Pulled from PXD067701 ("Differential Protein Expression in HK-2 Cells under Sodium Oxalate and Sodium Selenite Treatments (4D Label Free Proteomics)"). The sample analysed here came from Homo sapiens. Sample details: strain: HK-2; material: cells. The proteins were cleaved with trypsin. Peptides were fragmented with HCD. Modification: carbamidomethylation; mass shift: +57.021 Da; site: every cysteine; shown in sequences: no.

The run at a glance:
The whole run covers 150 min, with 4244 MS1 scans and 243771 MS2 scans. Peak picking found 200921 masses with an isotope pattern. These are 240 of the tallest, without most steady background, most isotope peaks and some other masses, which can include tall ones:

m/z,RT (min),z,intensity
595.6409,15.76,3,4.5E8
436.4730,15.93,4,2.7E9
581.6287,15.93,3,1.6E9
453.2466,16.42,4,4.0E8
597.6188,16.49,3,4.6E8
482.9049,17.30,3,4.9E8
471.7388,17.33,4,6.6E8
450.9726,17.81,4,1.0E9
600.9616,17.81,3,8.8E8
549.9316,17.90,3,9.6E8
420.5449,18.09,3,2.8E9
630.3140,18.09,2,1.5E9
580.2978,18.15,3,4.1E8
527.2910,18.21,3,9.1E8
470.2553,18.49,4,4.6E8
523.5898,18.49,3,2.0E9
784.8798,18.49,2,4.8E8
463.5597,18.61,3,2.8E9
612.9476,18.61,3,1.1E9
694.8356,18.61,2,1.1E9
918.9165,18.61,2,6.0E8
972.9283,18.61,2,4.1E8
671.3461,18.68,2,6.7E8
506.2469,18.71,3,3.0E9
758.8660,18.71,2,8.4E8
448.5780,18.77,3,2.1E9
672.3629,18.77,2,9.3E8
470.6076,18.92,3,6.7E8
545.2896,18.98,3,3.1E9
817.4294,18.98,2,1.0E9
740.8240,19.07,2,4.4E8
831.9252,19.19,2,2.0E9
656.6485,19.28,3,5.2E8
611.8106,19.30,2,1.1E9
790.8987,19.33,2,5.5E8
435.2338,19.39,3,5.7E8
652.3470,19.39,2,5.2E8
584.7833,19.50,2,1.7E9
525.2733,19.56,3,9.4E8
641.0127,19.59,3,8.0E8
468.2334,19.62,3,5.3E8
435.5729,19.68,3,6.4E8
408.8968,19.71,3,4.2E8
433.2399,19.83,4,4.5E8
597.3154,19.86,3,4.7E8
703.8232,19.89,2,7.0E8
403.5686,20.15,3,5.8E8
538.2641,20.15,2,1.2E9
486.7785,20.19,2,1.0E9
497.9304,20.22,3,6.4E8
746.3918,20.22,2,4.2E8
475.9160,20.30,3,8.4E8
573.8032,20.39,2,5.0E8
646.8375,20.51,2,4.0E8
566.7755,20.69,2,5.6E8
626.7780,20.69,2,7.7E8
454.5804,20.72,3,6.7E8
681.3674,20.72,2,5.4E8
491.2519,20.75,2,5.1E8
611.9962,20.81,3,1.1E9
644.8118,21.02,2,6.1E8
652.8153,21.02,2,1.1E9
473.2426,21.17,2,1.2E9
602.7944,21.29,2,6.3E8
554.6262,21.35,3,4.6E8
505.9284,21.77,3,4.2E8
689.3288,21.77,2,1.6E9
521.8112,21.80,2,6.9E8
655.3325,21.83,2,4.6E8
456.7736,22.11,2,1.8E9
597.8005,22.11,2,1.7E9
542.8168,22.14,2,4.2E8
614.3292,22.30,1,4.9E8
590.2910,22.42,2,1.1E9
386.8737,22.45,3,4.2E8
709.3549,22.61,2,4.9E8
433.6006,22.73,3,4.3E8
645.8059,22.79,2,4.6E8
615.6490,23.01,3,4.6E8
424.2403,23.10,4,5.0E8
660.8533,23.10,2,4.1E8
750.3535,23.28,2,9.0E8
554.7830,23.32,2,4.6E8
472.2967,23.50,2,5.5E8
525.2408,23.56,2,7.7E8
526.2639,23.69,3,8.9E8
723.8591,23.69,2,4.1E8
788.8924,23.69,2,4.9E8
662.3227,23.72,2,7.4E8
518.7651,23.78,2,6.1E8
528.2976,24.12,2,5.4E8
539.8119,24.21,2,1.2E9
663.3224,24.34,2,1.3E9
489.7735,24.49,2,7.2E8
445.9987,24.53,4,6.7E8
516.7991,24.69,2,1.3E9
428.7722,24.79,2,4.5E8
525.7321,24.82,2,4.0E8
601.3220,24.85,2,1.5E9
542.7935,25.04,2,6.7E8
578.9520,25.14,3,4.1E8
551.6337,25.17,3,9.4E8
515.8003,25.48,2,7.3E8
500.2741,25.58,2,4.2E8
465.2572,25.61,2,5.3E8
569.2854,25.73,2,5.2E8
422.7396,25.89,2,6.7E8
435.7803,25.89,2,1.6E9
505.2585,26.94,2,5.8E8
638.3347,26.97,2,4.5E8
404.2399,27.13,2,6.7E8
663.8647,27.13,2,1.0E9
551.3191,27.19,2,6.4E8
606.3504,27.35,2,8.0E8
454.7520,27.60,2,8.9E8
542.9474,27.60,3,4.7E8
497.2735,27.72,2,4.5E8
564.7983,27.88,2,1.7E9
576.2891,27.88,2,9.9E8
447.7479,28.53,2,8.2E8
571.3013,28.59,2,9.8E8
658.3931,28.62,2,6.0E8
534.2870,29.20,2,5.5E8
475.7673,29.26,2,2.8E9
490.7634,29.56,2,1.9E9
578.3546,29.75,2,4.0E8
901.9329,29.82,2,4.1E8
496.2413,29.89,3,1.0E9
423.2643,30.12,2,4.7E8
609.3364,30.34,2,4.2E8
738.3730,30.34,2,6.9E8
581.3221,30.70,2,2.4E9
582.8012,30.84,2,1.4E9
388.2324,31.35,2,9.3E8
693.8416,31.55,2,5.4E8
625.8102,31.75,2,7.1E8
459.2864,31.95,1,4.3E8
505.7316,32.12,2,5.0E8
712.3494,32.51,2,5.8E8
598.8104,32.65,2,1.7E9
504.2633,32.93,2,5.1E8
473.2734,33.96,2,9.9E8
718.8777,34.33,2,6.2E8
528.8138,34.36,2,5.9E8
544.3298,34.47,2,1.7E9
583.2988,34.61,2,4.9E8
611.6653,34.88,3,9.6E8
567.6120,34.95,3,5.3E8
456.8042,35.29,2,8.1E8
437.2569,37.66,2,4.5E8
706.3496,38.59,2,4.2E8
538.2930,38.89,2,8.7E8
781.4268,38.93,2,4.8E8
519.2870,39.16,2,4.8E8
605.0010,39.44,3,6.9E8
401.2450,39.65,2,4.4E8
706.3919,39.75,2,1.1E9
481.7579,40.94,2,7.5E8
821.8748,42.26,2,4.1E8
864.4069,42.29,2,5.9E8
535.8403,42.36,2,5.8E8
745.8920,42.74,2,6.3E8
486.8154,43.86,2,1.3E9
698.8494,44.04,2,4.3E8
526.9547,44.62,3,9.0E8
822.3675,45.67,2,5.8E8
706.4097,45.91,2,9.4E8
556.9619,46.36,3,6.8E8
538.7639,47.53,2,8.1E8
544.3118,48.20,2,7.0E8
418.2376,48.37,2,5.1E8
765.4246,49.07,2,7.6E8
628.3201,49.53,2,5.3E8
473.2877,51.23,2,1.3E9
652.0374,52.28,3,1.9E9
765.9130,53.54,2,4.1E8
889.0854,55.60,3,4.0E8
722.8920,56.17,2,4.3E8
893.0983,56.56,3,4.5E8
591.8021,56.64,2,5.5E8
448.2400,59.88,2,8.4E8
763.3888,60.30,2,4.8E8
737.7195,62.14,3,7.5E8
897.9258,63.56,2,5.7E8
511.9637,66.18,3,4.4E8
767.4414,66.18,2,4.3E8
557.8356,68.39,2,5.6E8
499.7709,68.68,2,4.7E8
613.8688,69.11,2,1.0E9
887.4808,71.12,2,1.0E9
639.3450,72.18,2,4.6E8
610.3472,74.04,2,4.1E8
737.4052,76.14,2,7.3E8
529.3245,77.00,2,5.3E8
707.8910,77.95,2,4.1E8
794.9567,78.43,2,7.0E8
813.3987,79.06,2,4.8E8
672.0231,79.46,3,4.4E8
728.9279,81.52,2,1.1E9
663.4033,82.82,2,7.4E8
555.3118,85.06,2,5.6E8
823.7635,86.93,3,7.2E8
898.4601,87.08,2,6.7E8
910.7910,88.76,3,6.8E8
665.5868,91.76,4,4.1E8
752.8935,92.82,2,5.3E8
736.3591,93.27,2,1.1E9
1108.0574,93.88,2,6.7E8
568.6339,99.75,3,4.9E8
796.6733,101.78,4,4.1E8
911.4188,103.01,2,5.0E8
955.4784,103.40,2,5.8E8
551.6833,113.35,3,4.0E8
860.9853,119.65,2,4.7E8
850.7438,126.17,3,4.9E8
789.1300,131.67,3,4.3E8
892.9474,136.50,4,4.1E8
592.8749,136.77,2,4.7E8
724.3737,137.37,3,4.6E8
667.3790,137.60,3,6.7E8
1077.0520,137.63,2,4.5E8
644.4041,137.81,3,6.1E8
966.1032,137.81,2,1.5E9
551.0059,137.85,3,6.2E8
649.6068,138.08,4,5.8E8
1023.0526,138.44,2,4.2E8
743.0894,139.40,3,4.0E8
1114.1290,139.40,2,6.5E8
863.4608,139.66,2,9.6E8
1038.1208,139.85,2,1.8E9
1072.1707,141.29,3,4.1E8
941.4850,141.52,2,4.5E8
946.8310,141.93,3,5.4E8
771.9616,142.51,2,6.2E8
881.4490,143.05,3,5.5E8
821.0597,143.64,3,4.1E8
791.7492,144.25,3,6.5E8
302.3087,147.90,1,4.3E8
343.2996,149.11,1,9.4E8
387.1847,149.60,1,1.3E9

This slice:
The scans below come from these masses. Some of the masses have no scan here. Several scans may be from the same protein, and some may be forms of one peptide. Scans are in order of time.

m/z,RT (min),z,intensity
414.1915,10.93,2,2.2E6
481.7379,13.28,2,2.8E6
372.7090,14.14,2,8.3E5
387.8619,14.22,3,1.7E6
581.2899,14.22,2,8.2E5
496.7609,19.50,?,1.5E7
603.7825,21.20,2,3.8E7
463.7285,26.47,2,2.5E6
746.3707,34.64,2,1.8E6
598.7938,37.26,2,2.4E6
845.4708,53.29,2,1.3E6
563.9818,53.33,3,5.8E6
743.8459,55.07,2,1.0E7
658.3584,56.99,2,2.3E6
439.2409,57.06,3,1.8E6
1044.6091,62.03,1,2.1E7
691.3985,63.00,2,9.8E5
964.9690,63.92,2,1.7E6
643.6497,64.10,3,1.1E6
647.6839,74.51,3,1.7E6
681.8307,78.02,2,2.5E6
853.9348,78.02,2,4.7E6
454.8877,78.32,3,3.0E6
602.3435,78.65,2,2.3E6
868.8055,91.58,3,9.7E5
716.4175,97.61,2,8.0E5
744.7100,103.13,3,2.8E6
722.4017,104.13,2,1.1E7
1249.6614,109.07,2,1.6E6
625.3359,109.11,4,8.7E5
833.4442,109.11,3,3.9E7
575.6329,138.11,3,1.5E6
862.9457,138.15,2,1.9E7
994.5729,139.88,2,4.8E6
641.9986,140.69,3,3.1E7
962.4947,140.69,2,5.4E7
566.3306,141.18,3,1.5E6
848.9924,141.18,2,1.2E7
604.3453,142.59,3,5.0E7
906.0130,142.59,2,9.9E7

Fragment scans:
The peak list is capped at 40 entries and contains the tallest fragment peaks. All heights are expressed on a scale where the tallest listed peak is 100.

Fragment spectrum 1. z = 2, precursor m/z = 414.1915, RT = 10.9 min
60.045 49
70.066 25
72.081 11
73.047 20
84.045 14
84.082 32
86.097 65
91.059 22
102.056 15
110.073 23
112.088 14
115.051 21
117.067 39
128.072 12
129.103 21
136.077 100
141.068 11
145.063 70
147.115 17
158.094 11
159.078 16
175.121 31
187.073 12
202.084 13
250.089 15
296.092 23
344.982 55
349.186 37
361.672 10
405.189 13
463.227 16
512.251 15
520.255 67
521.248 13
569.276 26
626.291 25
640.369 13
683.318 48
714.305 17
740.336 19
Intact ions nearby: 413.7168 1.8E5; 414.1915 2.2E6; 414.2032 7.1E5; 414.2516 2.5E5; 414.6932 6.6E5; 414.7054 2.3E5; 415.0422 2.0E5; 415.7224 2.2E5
ID: SGGGGYSSR
Confidence: 0.99
Ions assigned: [(60.045, "a1"), (112.088, "imm(R-NH3)"), (115.051, "internal GG"), (117.067, "a2"), (136.077, "imm(Y)"), (145.063, "b2"), (158.094, "y1-NH3"), (175.121, "y1"), (202.084, "b3"), (349.186, "y3"), (361.672, "y8-H2O(2+)"), (405.189, "p-H2O(2+)"), (512.251, "y4"), (569.276, "y5"), (626.291, "y6"), (683.318, "y7"), (740.336, "y8")]

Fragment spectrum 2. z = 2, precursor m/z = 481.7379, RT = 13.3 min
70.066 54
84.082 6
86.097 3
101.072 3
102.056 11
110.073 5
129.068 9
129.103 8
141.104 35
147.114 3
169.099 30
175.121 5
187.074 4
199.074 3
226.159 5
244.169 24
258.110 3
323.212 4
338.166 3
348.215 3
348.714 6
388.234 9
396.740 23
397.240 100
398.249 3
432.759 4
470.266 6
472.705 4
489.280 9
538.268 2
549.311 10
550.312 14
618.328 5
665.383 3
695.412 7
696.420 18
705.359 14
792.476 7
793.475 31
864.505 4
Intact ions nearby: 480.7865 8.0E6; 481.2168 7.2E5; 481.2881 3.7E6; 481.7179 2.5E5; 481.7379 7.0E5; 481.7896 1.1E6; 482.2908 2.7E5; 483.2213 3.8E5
ID: AGESESNLR
Confidence: 0.90
Ions assigned: [(86.097, "imm(L/I)"), (101.072, "a2"), (102.056, "imm(E)"), (129.068, "b2"), (175.121, "y1"), (258.110, "b3"), (489.280, "y4"), (618.328, "y5"), (705.359, "y6")]

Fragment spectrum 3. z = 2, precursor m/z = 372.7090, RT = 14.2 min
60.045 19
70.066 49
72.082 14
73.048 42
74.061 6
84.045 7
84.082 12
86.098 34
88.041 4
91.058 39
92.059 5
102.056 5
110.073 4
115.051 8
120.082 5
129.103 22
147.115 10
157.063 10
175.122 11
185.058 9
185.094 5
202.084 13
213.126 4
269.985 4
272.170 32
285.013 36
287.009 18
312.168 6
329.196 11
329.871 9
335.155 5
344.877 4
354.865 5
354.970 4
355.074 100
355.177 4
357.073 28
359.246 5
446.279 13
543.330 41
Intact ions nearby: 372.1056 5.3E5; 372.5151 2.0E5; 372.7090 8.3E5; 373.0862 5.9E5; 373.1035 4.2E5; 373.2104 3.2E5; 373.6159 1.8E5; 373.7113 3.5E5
ID: SNPSALR
Confidence: 0.90
Ions assigned: [(60.045, "a1"), (70.066, "imm(P)"), (86.098, "imm(L/I)"), (175.122, "y1"), (185.058, "b2-NH3"), (202.084, "b2"), (272.170, "y5(2+)"), (329.196, "y6(2+)"), (359.246, "y3"), (446.279, "y4"), (543.330, "y5")]

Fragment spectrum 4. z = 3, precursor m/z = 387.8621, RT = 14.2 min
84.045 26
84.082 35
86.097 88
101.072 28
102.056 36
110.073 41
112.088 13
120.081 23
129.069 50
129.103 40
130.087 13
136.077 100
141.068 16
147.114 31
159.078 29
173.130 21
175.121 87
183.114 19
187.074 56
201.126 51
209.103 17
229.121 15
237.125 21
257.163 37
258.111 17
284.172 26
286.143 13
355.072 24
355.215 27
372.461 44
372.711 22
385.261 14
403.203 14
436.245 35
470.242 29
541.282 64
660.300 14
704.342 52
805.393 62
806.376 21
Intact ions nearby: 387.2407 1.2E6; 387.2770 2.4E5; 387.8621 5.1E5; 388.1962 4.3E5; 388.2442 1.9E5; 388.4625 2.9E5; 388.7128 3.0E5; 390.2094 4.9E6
ID: AGEVTYADAHK
Confidence: 0.99
Ions assigned: [(84.045, "imm(E-H2O)"), (84.082, "imm(K-NH3)"), (101.072, "a2"), (102.056, "imm(E)"), (110.073, "imm(H)"), (129.069, "b2"), (129.103, "y1-H2O"), (130.087, "y1-NH3"), (136.077, "imm(Y)"), (147.114, "y1"), (258.111, "b3"), (284.172, "y2"), (286.143, "internal GEV"), (355.215, "y3"), (403.203, "y7(2+)"), (470.242, "y4"), (541.282, "y5"), (704.342, "y6"), (805.393, "y7")]

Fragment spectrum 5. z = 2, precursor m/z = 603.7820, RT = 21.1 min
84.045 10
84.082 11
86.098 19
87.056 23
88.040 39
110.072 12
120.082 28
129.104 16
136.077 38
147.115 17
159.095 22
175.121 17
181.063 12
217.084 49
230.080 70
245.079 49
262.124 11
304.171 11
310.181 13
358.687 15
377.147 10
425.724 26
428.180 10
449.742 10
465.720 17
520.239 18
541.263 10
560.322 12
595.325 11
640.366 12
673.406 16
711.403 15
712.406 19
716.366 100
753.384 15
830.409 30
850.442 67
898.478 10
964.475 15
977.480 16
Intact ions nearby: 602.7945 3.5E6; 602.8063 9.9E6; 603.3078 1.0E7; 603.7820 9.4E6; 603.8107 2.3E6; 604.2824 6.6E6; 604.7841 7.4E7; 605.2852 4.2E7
ID: DNFNPVSEER
Confidence: 0.99
Ions assigned: [(84.045, "imm(E-H2O)"), (87.056, "imm(N)"), (88.040, "a1"), (120.082, "imm(F)"), (175.121, "y1"), (230.080, "b2"), (358.687, "y6(2+)"), (377.147, "b3"), (520.239, "y4"), (716.366, "y6"), (830.409, "y7"), (977.480, "y8")]

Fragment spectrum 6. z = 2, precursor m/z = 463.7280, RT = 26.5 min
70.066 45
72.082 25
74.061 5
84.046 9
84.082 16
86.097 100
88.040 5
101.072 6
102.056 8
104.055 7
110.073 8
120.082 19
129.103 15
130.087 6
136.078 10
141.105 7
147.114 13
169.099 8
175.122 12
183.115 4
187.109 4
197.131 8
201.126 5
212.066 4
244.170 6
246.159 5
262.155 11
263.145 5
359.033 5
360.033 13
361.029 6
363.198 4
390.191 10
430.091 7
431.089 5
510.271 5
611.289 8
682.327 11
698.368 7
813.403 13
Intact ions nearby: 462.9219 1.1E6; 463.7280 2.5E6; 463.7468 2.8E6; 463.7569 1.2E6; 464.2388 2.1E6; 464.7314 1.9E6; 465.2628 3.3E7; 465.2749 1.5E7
ID: FPAFSDSR
Confidence: 0.85
Next best: other (prob. 0.15)
Ions assigned: [(70.066, "imm(P)"), (88.040, "imm(D)"), (120.082, "imm(F)"), (175.122, "y1"), (262.155, "y2"), (390.191, "y7(2+)"), (611.289, "y5"), (682.327, "y6")]

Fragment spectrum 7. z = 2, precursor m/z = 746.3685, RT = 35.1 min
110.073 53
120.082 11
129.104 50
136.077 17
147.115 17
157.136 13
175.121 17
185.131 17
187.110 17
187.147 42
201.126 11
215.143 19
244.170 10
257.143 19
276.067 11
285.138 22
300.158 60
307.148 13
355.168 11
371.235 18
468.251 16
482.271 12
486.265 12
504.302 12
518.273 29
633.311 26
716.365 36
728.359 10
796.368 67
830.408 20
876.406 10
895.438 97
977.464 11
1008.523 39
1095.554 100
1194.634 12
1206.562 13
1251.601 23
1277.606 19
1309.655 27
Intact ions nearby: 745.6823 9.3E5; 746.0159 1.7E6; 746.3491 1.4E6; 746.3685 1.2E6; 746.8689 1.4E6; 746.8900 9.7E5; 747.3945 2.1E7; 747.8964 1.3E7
Compared with scan 5, the neutral mass is about 285.17 Da heavier. Shared peaks include scan 5's y1, y6, y7 and y8.
ID: TLADNFNPVSEER
Confidence: 0.95
Ions assigned: [(120.082, "imm(F)"), (175.121, "y1"), (187.147, "a2"), (215.143, "b2"), (716.365, "y6"), (830.408, "y7"), (977.464, "y8"), (1206.562, "y10"), (1277.606, "y11")]

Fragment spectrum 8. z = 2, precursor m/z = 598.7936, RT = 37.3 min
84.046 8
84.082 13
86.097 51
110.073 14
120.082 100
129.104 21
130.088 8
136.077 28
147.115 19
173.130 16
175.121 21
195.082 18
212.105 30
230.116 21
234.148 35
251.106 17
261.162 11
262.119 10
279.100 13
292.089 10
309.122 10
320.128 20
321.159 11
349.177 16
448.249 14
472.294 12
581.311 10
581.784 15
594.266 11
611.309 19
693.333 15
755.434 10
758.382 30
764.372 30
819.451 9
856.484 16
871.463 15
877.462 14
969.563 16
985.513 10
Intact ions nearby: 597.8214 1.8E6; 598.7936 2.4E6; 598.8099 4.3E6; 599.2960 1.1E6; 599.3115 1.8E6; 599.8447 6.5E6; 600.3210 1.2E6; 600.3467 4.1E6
ID: DGFLAVCSEAK
Confidence: 0.99
Ions assigned: [(84.046, "imm(E-H2O)"), (84.082, "imm(K-NH3)"), (86.097, "imm(L/I)"), (120.082, "imm(F)"), (129.104, "y1-H2O"), (130.088, "y1-NH3"), (147.115, "y1"), (320.128, "b3"), (594.266, "y5"), (693.333, "y6"), (764.372, "y7"), (877.462, "y8")]

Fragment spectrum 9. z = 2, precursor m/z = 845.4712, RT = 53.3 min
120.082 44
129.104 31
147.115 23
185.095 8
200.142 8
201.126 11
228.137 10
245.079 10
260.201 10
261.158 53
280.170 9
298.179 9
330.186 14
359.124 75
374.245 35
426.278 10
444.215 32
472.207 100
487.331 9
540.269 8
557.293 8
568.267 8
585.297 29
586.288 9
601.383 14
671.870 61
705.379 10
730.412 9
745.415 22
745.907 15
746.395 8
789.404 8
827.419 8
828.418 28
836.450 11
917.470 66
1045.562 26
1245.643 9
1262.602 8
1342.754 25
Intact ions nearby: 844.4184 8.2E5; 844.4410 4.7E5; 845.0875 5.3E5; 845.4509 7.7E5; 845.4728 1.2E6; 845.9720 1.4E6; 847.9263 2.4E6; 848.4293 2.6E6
ID: LSFPSIKPDTDQTLK
Confidence: 0.99
Ions assigned: [(120.082, "imm(F)"), (129.104, "y1-H2O"), (147.115, "y1"), (201.126, "b2"), (260.201, "y2"), (280.170, "internal PSI-H2O"), (298.179, "internal PSI"), (330.186, "b3-H2O"), (426.278, "internal PSIK"), (671.870, "y12(2+)"), (705.379, "y6"), (745.415, "y13(2+)"), (836.450, "p-H2O(2+)"), (917.470, "y8"), (1045.562, "y9"), (1342.754, "y12")]

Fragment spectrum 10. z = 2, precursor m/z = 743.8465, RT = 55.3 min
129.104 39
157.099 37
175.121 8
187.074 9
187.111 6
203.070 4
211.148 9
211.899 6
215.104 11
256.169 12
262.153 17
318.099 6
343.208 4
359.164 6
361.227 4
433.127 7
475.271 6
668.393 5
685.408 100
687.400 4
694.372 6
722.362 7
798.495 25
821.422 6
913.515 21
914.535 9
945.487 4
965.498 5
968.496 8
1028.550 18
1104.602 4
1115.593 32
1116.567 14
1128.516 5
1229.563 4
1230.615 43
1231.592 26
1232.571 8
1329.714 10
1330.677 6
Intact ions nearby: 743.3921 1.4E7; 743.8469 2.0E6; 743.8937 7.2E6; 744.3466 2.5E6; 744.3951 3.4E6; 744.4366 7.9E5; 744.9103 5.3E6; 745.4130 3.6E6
ID: DAATCFVDAGNAFK
Confidence: 0.90
Ions assigned: [(129.104, "y1-H2O"), (187.074, "b2"), (359.164, "b4"), (722.362, "y7"), (821.422, "y8"), (968.496, "y9"), (1128.516, "y10"), (1229.563, "y11")]

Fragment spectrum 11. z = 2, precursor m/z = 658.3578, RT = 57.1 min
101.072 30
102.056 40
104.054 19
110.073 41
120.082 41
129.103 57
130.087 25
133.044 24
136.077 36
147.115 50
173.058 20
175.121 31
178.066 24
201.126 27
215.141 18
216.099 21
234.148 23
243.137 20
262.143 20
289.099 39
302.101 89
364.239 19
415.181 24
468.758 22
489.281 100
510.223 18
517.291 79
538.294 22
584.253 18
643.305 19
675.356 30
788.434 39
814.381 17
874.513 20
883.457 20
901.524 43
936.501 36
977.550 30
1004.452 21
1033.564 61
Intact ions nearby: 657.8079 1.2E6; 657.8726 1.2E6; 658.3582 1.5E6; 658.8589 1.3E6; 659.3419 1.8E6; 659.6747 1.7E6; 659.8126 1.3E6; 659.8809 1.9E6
ID: DGEIILHLYDK
Confidence: 0.99
Ions assigned: [(102.056, "imm(E)"), (110.073, "imm(H)"), (129.103, "y1-H2O"), (130.087, "y1-NH3"), (136.077, "imm(Y)"), (147.115, "y1"), (173.058, "b2"), (262.143, "y2"), (302.101, "b3"), (364.239, "internal ILH"), (538.294, "y4"), (675.356, "y5"), (788.434, "y6"), (901.524, "y7")]

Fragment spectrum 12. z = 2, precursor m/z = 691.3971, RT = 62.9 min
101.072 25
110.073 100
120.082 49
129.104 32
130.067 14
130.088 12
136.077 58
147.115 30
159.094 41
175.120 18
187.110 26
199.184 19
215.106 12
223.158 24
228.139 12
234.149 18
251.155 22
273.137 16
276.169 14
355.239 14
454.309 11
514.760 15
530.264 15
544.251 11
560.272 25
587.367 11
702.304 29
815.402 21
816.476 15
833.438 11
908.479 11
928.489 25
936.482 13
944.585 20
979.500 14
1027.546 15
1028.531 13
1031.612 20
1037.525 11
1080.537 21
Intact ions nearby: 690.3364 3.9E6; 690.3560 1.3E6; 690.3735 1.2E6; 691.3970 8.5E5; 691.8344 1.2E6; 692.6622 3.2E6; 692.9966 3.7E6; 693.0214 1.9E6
ID: LIQVLIGDEPER
Confidence: 0.99
Ions assigned: [(101.072, "imm(Q)"), (175.120, "y1"), (199.184, "a2"), (355.239, "b3"), (454.309, "b4"), (530.264, "y4"), (702.304, "y6"), (815.402, "y7"), (928.489, "y8"), (1027.546, "y9")]

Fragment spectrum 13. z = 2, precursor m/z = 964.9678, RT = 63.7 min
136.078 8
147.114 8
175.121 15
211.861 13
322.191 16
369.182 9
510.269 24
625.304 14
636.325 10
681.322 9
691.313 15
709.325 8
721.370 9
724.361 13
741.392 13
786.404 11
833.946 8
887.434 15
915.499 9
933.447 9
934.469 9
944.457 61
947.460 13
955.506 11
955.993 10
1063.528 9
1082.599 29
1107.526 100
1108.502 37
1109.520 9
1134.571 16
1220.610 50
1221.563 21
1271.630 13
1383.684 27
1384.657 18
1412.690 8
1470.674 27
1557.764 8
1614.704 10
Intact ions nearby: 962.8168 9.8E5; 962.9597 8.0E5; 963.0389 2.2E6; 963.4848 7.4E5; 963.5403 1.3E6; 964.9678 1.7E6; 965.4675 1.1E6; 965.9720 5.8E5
ID: IGGSGSSYIYGYVDATYR
Confidence: 0.99
Ions assigned: [(136.078, "imm(Y)"), (175.121, "y1"), (510.269, "y4"), (625.304, "y5"), (691.313, "b8-H2O"), (709.325, "b8"), (724.361, "y6"), (887.434, "y7"), (944.457, "y8"), (1107.526, "y9"), (1220.610, "y10"), (1383.684, "y11"), (1557.764, "y13")]

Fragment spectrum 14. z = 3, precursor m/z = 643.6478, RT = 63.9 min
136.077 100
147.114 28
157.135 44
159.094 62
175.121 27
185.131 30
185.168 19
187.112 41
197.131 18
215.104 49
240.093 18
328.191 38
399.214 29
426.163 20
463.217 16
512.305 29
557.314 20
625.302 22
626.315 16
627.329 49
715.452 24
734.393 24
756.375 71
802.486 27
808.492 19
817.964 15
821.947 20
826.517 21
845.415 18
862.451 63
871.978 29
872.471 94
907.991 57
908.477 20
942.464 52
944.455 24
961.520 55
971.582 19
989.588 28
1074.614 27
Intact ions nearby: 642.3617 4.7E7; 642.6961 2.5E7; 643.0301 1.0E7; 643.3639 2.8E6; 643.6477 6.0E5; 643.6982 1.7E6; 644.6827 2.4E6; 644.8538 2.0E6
ID: IGGSGSSYIYGYVDATYR
Confidence: 0.45
Next best: other (prob. 0.55)
Ions assigned: [(136.077, "imm(Y)"), (175.121, "y1"), (625.302, "y5"), (944.455, "y8")]

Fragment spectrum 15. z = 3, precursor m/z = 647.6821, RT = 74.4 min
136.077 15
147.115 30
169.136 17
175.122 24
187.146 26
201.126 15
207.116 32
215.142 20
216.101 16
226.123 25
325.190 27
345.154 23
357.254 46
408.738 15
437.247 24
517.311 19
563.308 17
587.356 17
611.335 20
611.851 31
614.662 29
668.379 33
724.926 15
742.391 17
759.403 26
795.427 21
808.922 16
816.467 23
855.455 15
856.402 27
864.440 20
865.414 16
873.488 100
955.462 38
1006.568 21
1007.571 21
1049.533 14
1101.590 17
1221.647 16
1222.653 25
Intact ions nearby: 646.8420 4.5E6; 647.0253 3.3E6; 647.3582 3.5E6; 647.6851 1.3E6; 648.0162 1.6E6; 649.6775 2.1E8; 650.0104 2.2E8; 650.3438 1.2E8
ID: VPQVTWEDIGGLEDVKR
Confidence: 0.90
Ions assigned: [(169.136, "a2"), (175.122, "y1"), (325.190, "b3"), (408.738, "y7(2+)"), (437.247, "y8(2+)"), (517.311, "y4"), (614.662, "y16(3+)"), (759.403, "y13(2+)"), (808.922, "y14(2+)"), (816.467, "y7"), (864.440, "y15-NH3(2+)"), (873.488, "y8"), (955.462, "b8"), (1101.590, "y10")]

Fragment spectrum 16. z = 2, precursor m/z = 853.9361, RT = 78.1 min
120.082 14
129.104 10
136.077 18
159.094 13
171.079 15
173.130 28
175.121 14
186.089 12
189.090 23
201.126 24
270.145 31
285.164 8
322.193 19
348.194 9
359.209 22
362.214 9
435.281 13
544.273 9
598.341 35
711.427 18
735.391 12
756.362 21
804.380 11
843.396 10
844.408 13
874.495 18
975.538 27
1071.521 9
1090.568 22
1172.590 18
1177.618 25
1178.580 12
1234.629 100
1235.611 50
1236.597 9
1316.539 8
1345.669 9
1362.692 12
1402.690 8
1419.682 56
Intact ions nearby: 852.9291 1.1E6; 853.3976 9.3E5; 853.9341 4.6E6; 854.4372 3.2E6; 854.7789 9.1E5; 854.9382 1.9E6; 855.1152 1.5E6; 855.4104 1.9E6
ID: STVGQGSDTYIYIFR
Confidence: 0.99
Ions assigned: [(120.082, "imm(F)"), (136.077, "imm(Y)"), (171.079, "b2-H2O"), (173.130, "internal TV-CO"), (175.121, "y1"), (186.089, "internal GQ"), (189.090, "b2"), (201.126, "internal TV"), (270.145, "b3-H2O"), (322.193, "y2"), (435.281, "y3"), (598.341, "y4"), (711.427, "y5"), (874.495, "y6"), (975.538, "y7"), (1090.568, "y8"), (1177.618, "y9"), (1234.629, "y10"), (1345.669, "y11-NH3"), (1362.692, "y11"), (1402.690, "y12-NH3"), (1419.682, "y12")]

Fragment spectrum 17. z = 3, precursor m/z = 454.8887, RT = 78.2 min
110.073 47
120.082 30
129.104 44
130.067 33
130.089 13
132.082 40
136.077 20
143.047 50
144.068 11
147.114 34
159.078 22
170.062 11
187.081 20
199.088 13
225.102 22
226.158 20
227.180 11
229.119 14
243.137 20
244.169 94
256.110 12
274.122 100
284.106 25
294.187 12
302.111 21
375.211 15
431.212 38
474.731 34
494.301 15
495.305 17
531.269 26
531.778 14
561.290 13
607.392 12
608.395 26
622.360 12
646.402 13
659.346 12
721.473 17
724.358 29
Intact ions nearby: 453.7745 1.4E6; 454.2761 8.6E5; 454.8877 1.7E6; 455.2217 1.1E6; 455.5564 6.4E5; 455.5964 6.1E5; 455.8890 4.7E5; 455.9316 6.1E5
ID: DWLSHYWMPK
Confidence: 0.99
Ions assigned: [(110.073, "imm(H)"), (129.104, "y1-H2O"), (130.089, "y1-NH3"), (136.077, "imm(Y)"), (147.114, "y1"), (225.102, "internal SH"), (226.158, "y2-H2O"), (244.169, "y2"), (274.122, "a2"), (284.106, "b2-H2O"), (302.111, "b2"), (375.211, "y3"), (431.212, "y6(2+)"), (474.731, "y7(2+)"), (531.269, "y8(2+)"), (561.290, "y4"), (724.358, "y5")]

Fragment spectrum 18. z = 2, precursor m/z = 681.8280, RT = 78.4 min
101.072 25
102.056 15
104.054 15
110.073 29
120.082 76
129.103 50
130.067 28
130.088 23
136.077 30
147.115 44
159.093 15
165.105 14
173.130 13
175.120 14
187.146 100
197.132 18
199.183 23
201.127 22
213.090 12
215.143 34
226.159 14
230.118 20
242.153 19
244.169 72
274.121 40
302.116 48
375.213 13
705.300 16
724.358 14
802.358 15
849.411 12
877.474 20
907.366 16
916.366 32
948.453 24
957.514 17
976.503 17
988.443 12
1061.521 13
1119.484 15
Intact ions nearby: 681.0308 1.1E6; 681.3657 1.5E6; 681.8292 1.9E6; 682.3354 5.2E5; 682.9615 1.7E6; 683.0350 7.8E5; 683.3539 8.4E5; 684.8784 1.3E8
The same neutral mass as scan 17, in a different charge state and at about the same time. The peaks in common include scan 17's b2, y1, y2, y3 and y5.
ID: DWLSHYWMPK
Confidence: 0.99
Ions assigned: [(104.054, "imm(M)"), (110.073, "imm(H)"), (129.103, "y1-H2O"), (130.088, "y1-NH3"), (136.077, "imm(Y)"), (147.115, "y1"), (159.093, "imm(W)"), (173.130, "internal LS-CO"), (201.127, "internal LS"), (226.159, "y2-H2O"), (244.169, "y2"), (274.121, "a2"), (302.116, "b2"), (375.213, "y3"), (724.358, "y5"), (802.358, "b6"), (948.453, "y7"), (988.443, "b7"), (1061.521, "y8"), (1119.484, "b8")]

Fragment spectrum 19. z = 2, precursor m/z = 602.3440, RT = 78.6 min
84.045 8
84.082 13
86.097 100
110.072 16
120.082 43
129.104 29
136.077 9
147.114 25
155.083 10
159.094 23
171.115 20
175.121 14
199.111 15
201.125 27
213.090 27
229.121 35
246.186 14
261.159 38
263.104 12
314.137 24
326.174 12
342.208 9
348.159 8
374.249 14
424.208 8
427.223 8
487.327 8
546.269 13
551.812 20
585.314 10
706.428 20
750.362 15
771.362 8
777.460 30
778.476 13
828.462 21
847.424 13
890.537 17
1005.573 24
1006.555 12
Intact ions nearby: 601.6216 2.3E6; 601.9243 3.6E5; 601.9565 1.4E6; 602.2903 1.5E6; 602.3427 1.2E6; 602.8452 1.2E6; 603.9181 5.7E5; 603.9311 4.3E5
ID: TPDLAFEAIVK
Confidence: 0.99
Ions assigned: [(84.045, "imm(E-H2O)"), (84.082, "imm(K-NH3)"), (86.097, "imm(L/I)"), (120.082, "imm(F)"), (129.104, "y1-H2O"), (147.114, "y1"), (171.115, "a2"), (199.111, "b2"), (201.125, "internal DL-CO"), (213.090, "internal PD"), (229.121, "internal DL"), (246.186, "y2"), (314.137, "b3"), (326.174, "internal PDL"), (348.159, "internal AFE"), (427.223, "b4"), (551.812, "y10(2+)"), (706.428, "y6"), (777.460, "y7"), (890.537, "y8"), (1005.573, "y9")]

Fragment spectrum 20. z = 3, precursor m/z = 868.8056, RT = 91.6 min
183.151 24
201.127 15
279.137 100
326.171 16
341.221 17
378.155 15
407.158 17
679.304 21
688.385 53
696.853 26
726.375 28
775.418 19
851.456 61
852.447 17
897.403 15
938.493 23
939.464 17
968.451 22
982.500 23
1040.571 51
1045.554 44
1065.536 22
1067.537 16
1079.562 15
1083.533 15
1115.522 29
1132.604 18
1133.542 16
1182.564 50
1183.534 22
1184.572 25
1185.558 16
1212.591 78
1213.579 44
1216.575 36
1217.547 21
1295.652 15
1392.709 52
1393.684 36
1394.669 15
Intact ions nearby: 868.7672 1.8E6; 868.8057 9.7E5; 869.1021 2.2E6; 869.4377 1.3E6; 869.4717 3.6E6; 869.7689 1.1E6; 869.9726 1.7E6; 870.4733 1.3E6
ID: VTDHATTALLHYQLPQMPDVVVR
Confidence: 0.60
Next best: other (prob. 0.40)
Ions assigned: [(201.127, "b2"), (726.375, "b13(2+)"), (1040.571, "y9")]

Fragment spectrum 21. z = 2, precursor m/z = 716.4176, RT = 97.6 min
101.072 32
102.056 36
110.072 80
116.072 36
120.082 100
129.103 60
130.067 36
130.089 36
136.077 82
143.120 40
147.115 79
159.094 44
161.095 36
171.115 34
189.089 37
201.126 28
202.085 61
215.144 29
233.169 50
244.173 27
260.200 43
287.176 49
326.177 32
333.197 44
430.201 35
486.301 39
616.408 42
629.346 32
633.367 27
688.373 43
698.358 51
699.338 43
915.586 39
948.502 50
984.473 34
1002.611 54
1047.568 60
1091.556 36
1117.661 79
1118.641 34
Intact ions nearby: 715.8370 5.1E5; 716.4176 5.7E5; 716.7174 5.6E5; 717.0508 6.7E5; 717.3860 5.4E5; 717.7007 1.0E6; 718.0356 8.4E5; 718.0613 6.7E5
ID: SGGLDSSLVAATLLK
Confidence: 0.99
Ions assigned: [(129.103, "y1-H2O"), (130.089, "y1-NH3"), (147.115, "y1"), (202.085, "b3"), (260.200, "y2"), (430.201, "b5"), (616.408, "y6"), (699.338, "b8-H2O"), (915.586, "y9"), (1117.661, "y11")]

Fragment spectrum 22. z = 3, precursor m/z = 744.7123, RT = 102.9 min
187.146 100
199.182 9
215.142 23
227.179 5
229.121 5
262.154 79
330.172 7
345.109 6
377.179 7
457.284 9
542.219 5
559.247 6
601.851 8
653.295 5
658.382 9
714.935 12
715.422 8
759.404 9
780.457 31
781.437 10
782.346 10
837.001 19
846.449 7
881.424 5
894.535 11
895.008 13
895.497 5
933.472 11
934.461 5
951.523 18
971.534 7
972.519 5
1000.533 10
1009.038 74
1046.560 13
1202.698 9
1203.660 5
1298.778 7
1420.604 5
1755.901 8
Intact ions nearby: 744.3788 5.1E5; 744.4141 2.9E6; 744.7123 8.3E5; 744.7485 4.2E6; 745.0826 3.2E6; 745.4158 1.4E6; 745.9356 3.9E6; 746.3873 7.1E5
ID: LLEVDLKN(deam)GYGFVEFEDSR selected as M+1
Confidence: 0.75
Next best: other (prob. 0.25)
Ions assigned: [(199.182, "a2"), (227.179, "b2"), (262.154, "y2"), (377.179, "y3"), (653.295, "y5"), (782.346, "y6"), (881.424, "y7"), (1203.660, "b11"), (1420.604, "y12")]

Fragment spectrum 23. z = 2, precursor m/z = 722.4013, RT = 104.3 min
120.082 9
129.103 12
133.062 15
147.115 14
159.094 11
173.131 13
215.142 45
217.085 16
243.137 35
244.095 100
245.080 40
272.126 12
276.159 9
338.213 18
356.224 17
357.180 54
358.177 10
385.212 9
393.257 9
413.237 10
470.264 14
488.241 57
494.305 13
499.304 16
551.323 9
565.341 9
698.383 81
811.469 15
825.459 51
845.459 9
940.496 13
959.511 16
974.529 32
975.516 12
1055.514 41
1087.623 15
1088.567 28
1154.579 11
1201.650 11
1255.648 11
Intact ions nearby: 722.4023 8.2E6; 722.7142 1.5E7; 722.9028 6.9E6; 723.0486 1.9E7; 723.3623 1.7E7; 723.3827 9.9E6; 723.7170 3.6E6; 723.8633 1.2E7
ID: DQLIYIPLPDEK
Confidence: 0.99
Ions assigned: [(129.103, "y1-H2O"), (147.115, "y1"), (217.085, "internal DE-CO"), (244.095, "b2"), (245.080, "internal DE"), (276.159, "y2"), (357.180, "b3"), (470.264, "b4"), (488.241, "y4"), (698.383, "y6"), (811.469, "y7"), (825.459, "b7-H2O"), (974.529, "y8"), (1087.623, "y9")]

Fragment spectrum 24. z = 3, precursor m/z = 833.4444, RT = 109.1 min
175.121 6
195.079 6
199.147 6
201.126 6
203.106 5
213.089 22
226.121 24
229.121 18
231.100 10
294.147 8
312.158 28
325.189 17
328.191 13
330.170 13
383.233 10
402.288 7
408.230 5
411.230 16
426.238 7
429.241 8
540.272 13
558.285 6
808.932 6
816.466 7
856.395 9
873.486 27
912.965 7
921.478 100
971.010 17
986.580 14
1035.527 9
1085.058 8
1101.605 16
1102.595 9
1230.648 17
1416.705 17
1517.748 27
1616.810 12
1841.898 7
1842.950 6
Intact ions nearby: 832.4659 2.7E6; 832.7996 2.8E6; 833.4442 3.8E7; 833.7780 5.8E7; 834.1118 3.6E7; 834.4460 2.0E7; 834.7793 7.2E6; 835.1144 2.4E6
Relative to scan 15, the neutral mass is about 557.29 Da heavier. The peaks in common include scan 15's y1, y7, y8, y10 and y14(2+).
ID: ETVVEVPQVTWEDIGGLEDVKR
Confidence: 0.99
Ions assigned: [(175.121, "y1"), (199.147, "internal VV"), (201.126, "internal TV"), (203.106, "a2"), (213.089, "b2-H2O"), (226.121, "internal PQ"), (229.121, "internal VE"), (231.100, "b2"), (312.158, "b3-H2O"), (325.189, "internal VPQ"), (328.191, "internal VVE"), (330.170, "b3"), (402.288, "y3"), (411.230, "b4-H2O"), (426.238, "internal PQVT"), (429.241, "b4"), (540.272, "b5-H2O"), (558.285, "b5"), (808.932, "y14(2+)"), (816.466, "y7"), (873.486, "y8"), (912.965, "y16-NH3(2+)"), (921.478, "y16(2+)"), (971.010, "y17(2+)"), (986.580, "y9"), (1035.527, "y18(2+)"), (1085.058, "y19(2+)"), (1101.605, "y10"), (1230.648, "y11"), (1416.705, "y12"), (1517.748, "y13"), (1616.810, "y14")]

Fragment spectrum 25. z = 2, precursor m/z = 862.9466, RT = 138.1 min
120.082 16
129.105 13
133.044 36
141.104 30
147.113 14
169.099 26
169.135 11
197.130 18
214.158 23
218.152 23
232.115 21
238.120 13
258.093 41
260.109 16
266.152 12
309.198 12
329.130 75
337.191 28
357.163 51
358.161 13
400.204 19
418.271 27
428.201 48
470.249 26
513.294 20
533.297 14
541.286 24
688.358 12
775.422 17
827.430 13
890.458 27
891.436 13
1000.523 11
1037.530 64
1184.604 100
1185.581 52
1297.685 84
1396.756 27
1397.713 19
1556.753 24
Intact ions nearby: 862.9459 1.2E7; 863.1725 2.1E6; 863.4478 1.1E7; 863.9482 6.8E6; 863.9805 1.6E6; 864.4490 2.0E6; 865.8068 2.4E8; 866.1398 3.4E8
ID: APCVLFFDELDSIAK
Confidence: 0.99
Ions assigned: [(120.082, "imm(F)"), (129.105, "y1-H2O"), (133.044, "imm(C(cam))"), (141.104, "a2"), (147.113, "y1"), (169.099, "b2"), (218.152, "y2"), (232.115, "internal CV-CO"), (258.093, "internal PC"), (260.109, "internal CV"), (329.130, "b3"), (357.163, "internal PCV"), (400.204, "a4"), (418.271, "y4"), (428.201, "b4"), (470.249, "internal PCVL"), (513.294, "a5"), (533.297, "y5"), (541.286, "b5"), (688.358, "b6"), (775.422, "y7"), (827.430, "y14(2+)"), (890.458, "y8"), (1037.530, "y9"), (1184.604, "y10"), (1297.685, "y11"), (1396.756, "y12")]

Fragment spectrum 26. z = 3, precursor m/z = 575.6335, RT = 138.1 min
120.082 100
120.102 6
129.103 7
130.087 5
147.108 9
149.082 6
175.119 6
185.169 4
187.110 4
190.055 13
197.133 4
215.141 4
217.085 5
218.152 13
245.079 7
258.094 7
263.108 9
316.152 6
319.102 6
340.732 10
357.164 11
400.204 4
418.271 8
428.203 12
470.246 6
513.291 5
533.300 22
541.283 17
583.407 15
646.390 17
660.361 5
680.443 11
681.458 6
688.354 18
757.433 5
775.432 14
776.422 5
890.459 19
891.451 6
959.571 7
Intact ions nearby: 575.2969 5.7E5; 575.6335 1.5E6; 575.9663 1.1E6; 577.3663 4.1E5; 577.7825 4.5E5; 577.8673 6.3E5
The same neutral mass as scan 25, in a different charge state and at about the same time. Recurring here: scan 25's b4, b5, b6, y2, y4, y5, y7 and y8.
ID: APCVLFFDELDSIAK
Confidence: 0.99
Ions assigned: [(120.082, "imm(F)"), (129.103, "y1-H2O"), (130.087, "y1-NH3"), (217.085, "internal DE-CO"), (218.152, "y2"), (245.079, "internal DE"), (258.094, "internal PC"), (263.108, "internal FD"), (316.152, "internal LDS"), (357.164, "internal PCV"), (400.204, "a4"), (418.271, "y4"), (428.203, "b4"), (513.291, "a5"), (533.300, "y5"), (541.283, "b5"), (646.390, "y6"), (660.361, "a6"), (688.354, "b6"), (757.433, "y7-H2O"), (775.432, "y7"), (890.459, "y8")]

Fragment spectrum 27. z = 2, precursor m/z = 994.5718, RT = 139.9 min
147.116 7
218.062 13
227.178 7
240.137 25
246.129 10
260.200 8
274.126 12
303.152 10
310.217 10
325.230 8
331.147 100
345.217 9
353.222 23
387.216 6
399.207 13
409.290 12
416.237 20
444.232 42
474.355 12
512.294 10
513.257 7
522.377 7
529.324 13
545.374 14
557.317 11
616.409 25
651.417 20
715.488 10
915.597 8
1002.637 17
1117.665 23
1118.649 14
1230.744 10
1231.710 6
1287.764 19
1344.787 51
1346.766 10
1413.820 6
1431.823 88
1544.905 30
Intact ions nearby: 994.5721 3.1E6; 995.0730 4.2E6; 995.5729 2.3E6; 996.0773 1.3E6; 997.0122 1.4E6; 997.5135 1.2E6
Relative to scan 21, the neutral mass is about 556.31 Da heavier. Shared peaks include scan 21's y1, y2, y6, y9 and y11.
ID: IGCLLSGGLDSSLVAATLLK
Confidence: 0.99
Ions assigned: [(147.116, "y1"), (218.062, "internal GC"), (227.178, "internal LL"), (246.129, "internal CL-CO"), (260.200, "y2"), (274.126, "internal CL"), (303.152, "a3"), (331.147, "b3"), (416.237, "a4"), (444.232, "b4"), (529.324, "a5"), (545.374, "y5"), (557.317, "b5"), (616.409, "y6"), (915.597, "y9"), (1002.637, "y10"), (1117.665, "y11"), (1230.744, "y12"), (1287.764, "y13"), (1344.787, "y14"), (1413.820, "y15-H2O"), (1431.823, "y15"), (1544.905, "y16")]

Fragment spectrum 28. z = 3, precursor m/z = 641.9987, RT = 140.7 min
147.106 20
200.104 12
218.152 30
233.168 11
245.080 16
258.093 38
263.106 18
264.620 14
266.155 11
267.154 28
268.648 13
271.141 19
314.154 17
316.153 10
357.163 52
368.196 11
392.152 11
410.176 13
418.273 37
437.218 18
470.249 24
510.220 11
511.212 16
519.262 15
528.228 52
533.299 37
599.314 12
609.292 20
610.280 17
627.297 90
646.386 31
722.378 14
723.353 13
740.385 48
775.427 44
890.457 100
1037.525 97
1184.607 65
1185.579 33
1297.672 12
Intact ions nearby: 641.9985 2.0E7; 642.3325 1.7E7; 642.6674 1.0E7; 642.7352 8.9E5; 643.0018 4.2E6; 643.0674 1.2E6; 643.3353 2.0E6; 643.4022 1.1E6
Against scan 26, the neutral mass is about 199.10 Da heavier. Recurring here: that scan's y2, y4, y5, y6, y7 and y8. Moved by the same mass: scan 26's b4 to 627.297 (b6 here), b5 to 740.385 (b7 here).
ID: QAAPCVLFFDELDSIAK
Confidence: 0.99
Ions assigned: [(200.104, "b2"), (218.152, "y2"), (245.080, "internal DE"), (258.093, "internal PC"), (263.106, "internal FD"), (267.154, "y5(2+)"), (271.141, "b3"), (316.153, "internal LDS"), (357.163, "internal PCV"), (368.196, "b4"), (392.152, "internal FDE"), (410.176, "internal FFD"), (418.273, "y4"), (437.218, "y8-NH3(2+)"), (470.249, "internal PCVL"), (510.220, "b5-H2O"), (519.262, "y9(2+)"), (528.228, "b5"), (533.299, "y5"), (609.292, "b6-H2O"), (610.280, "b6-NH3"), (627.297, "b6"), (646.386, "y6"), (722.378, "b7-H2O"), (723.353, "b7-NH3"), (740.385, "b7"), (775.427, "y7"), (890.457, "y8"), (1037.525, "y9"), (1184.607, "y10"), (1297.672, "y11")]

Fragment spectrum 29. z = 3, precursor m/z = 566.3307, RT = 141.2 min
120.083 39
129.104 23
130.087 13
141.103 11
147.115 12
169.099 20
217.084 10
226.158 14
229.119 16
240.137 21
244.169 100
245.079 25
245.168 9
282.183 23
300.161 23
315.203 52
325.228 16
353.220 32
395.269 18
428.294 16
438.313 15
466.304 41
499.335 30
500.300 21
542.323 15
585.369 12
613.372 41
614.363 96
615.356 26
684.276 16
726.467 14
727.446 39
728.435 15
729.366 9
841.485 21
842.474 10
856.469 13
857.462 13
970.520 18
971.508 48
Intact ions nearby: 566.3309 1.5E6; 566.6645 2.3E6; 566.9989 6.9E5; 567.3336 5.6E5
ID: APAIIFIDELDAIAPK
Confidence: 0.99
Ions assigned: [(120.083, "imm(F)"), (129.104, "y1-H2O"), (130.087, "y1-NH3"), (141.103, "a2"), (147.115, "y1"), (169.099, "b2"), (217.084, "internal DE-CO"), (226.158, "y2-H2O"), (229.119, "internal ID"), (240.137, "b3"), (244.169, "y2"), (245.079, "internal DE"), (282.183, "internal PAI"), (315.203, "y3"), (325.228, "a4"), (353.220, "b4"), (395.269, "internal PAII"), (428.294, "y4"), (438.313, "a5"), (466.304, "b5"), (499.335, "y5"), (613.372, "b6"), (614.363, "y6"), (726.467, "b7"), (727.446, "y7"), (841.485, "b8"), (856.469, "y8"), (970.520, "b9"), (971.508, "y9")]

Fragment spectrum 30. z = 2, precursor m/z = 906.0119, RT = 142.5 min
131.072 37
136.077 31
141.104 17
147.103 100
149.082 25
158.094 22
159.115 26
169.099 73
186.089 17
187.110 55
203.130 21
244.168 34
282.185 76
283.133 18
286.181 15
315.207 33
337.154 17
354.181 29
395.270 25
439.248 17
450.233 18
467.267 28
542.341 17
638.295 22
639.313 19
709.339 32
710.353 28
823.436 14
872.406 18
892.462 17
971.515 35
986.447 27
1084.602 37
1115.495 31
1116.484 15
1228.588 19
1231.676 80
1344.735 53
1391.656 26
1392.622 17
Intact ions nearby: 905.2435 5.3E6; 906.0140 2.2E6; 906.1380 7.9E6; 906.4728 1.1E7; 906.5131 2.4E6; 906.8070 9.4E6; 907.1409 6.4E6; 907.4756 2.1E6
Against scan 29, this peptide measures about 114.04 Da heavier. The peaks in common include scan 29's y2, y3 and y9. Shifted by that mass: that scan's b3 to 354.181 (b4 here), b4 to 467.267 (b5 here).
ID: NAPAIIFIDELDAIAPK
Confidence: 0.99
Ions assigned: [(158.094, "a2"), (186.089, "b2"), (244.168, "y2"), (282.185, "internal PAI"), (315.207, "y3"), (337.154, "b4-NH3"), (354.181, "b4"), (395.270, "internal PAII"), (467.267, "b5"), (542.341, "internal PAIIF"), (971.515, "y9"), (1084.602, "y10"), (1231.676, "y11")]

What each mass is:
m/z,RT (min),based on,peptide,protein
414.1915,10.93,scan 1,SGGGGYSSR,SRSF6
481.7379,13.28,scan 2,AGESESNLR,VCP
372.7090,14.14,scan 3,SNPSALR,VCP
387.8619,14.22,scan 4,AGEVTYADAHK,SRSF6 (or a close relative)
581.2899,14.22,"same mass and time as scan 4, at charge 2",AGEVTYADAHK,SRSF6 (or a close relative)
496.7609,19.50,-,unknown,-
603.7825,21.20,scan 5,DNFNPVSEER,M6PR
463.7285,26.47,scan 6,FPAFSDSR,NAPA
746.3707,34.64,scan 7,TLADNFNPVSEER,M6PR
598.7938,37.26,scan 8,DGFLAVCSEAK,ASNS
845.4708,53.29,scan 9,LSFPSIKPDTDQTLK,DPF2
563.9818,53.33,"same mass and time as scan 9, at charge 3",LSFPSIKPDTDQTLK,DPF2
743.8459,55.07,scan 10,DAATCFVDAGNAFK,NAPA
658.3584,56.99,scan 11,DGEIILHLYDK,ASNS
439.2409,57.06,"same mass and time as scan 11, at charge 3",DGEIILHLYDK,ASNS
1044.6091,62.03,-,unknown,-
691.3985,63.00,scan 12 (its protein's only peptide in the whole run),LIQVLIGDEPER,HGH1 (rests on one peptide)
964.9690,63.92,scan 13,IGGSGSSYIYGYVDATYR,PSMB6
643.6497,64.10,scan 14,IGGSGSSYIYGYVDATYR (only a guess),"PSMB6, if the peptide is right"
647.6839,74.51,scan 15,VPQVTWEDIGGLEDVKR,VCP
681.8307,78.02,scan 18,DWLSHYWMPK,ASNS
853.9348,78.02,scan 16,STVGQGSDTYIYIFR,M6PR
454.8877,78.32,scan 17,DWLSHYWMPK,ASNS
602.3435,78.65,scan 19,TPDLAFEAIVK,DNM2
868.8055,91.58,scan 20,VTDHATTALLHYQLPQMPDVVVR (uncertain),"MED27, if the peptide is right"
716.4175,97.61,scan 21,SGGLDSSLVAATLLK,ASNS
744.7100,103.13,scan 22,LLEVDLKN(deam)GYGFVEFEDSR selected as M+1 (uncertain),"SRSF6, if the peptide is right"
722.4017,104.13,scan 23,DQLIYIPLPDEK,VCP
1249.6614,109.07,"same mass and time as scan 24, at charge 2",ETVVEVPQVTWEDIGGLEDVKR,VCP
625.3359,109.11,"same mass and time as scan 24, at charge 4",ETVVEVPQVTWEDIGGLEDVKR,VCP
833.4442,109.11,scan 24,ETVVEVPQVTWEDIGGLEDVKR,VCP
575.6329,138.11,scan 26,APCVLFFDELDSIAK,VCP
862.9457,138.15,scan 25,APCVLFFDELDSIAK,VCP
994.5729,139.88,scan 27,IGCLLSGGLDSSLVAATLLK,ASNS
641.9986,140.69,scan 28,QAAPCVLFFDELDSIAK,VCP
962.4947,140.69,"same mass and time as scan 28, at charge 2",QAAPCVLFFDELDSIAK,VCP
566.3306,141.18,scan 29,APAIIFIDELDAIAPK,VCP
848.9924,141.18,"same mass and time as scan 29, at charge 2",APAIIFIDELDAIAPK,VCP
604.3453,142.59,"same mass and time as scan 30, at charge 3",NAPAIIFIDELDAIAPK,VCP
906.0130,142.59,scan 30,NAPAIIFIDELDAIAPK,VCP

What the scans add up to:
- Scans 1 and 4: 2 peptides of Serine/arginine-rich splicing factor 6 (SRSF6, Q13247). These scans cover residues 86-94 and 133-143 of its 344 residues. 1 of the peptides could also come from a close relative. Scan 22 may belong here too.
- Scans 2, 3, 15, 23, 24, 25, 26, 28, 29 and 30: 9 peptides of Transitional endoplasmic reticulum ATPase (VCP, P55072). These scans cover residues 279-287, 296-312, 459-487, 568-584 and 640-651 of its 806 residues.
- Scans 5, 7 and 16: 3 peptides of Cation-dependent mannose-6-phosphate receptor (M6PR, P20645). These scans cover residues 62-76 and 149-161 of its 277 residues.
- Scans 6 and 10: 2 peptides of Alpha-soluble NSF attachment protein (NAPA, P54920). These scans cover residues 80-93 and 232-239 of its 295 residues.
- Scans 8, 11, 17, 18, 21 and 27: 5 peptides of Asparagine synthetase [glutamine-hydrolyzing] (ASNS, P08243). These scans cover residues 97-107, 152-162, 253-272 and 531-540 of its 561 residues.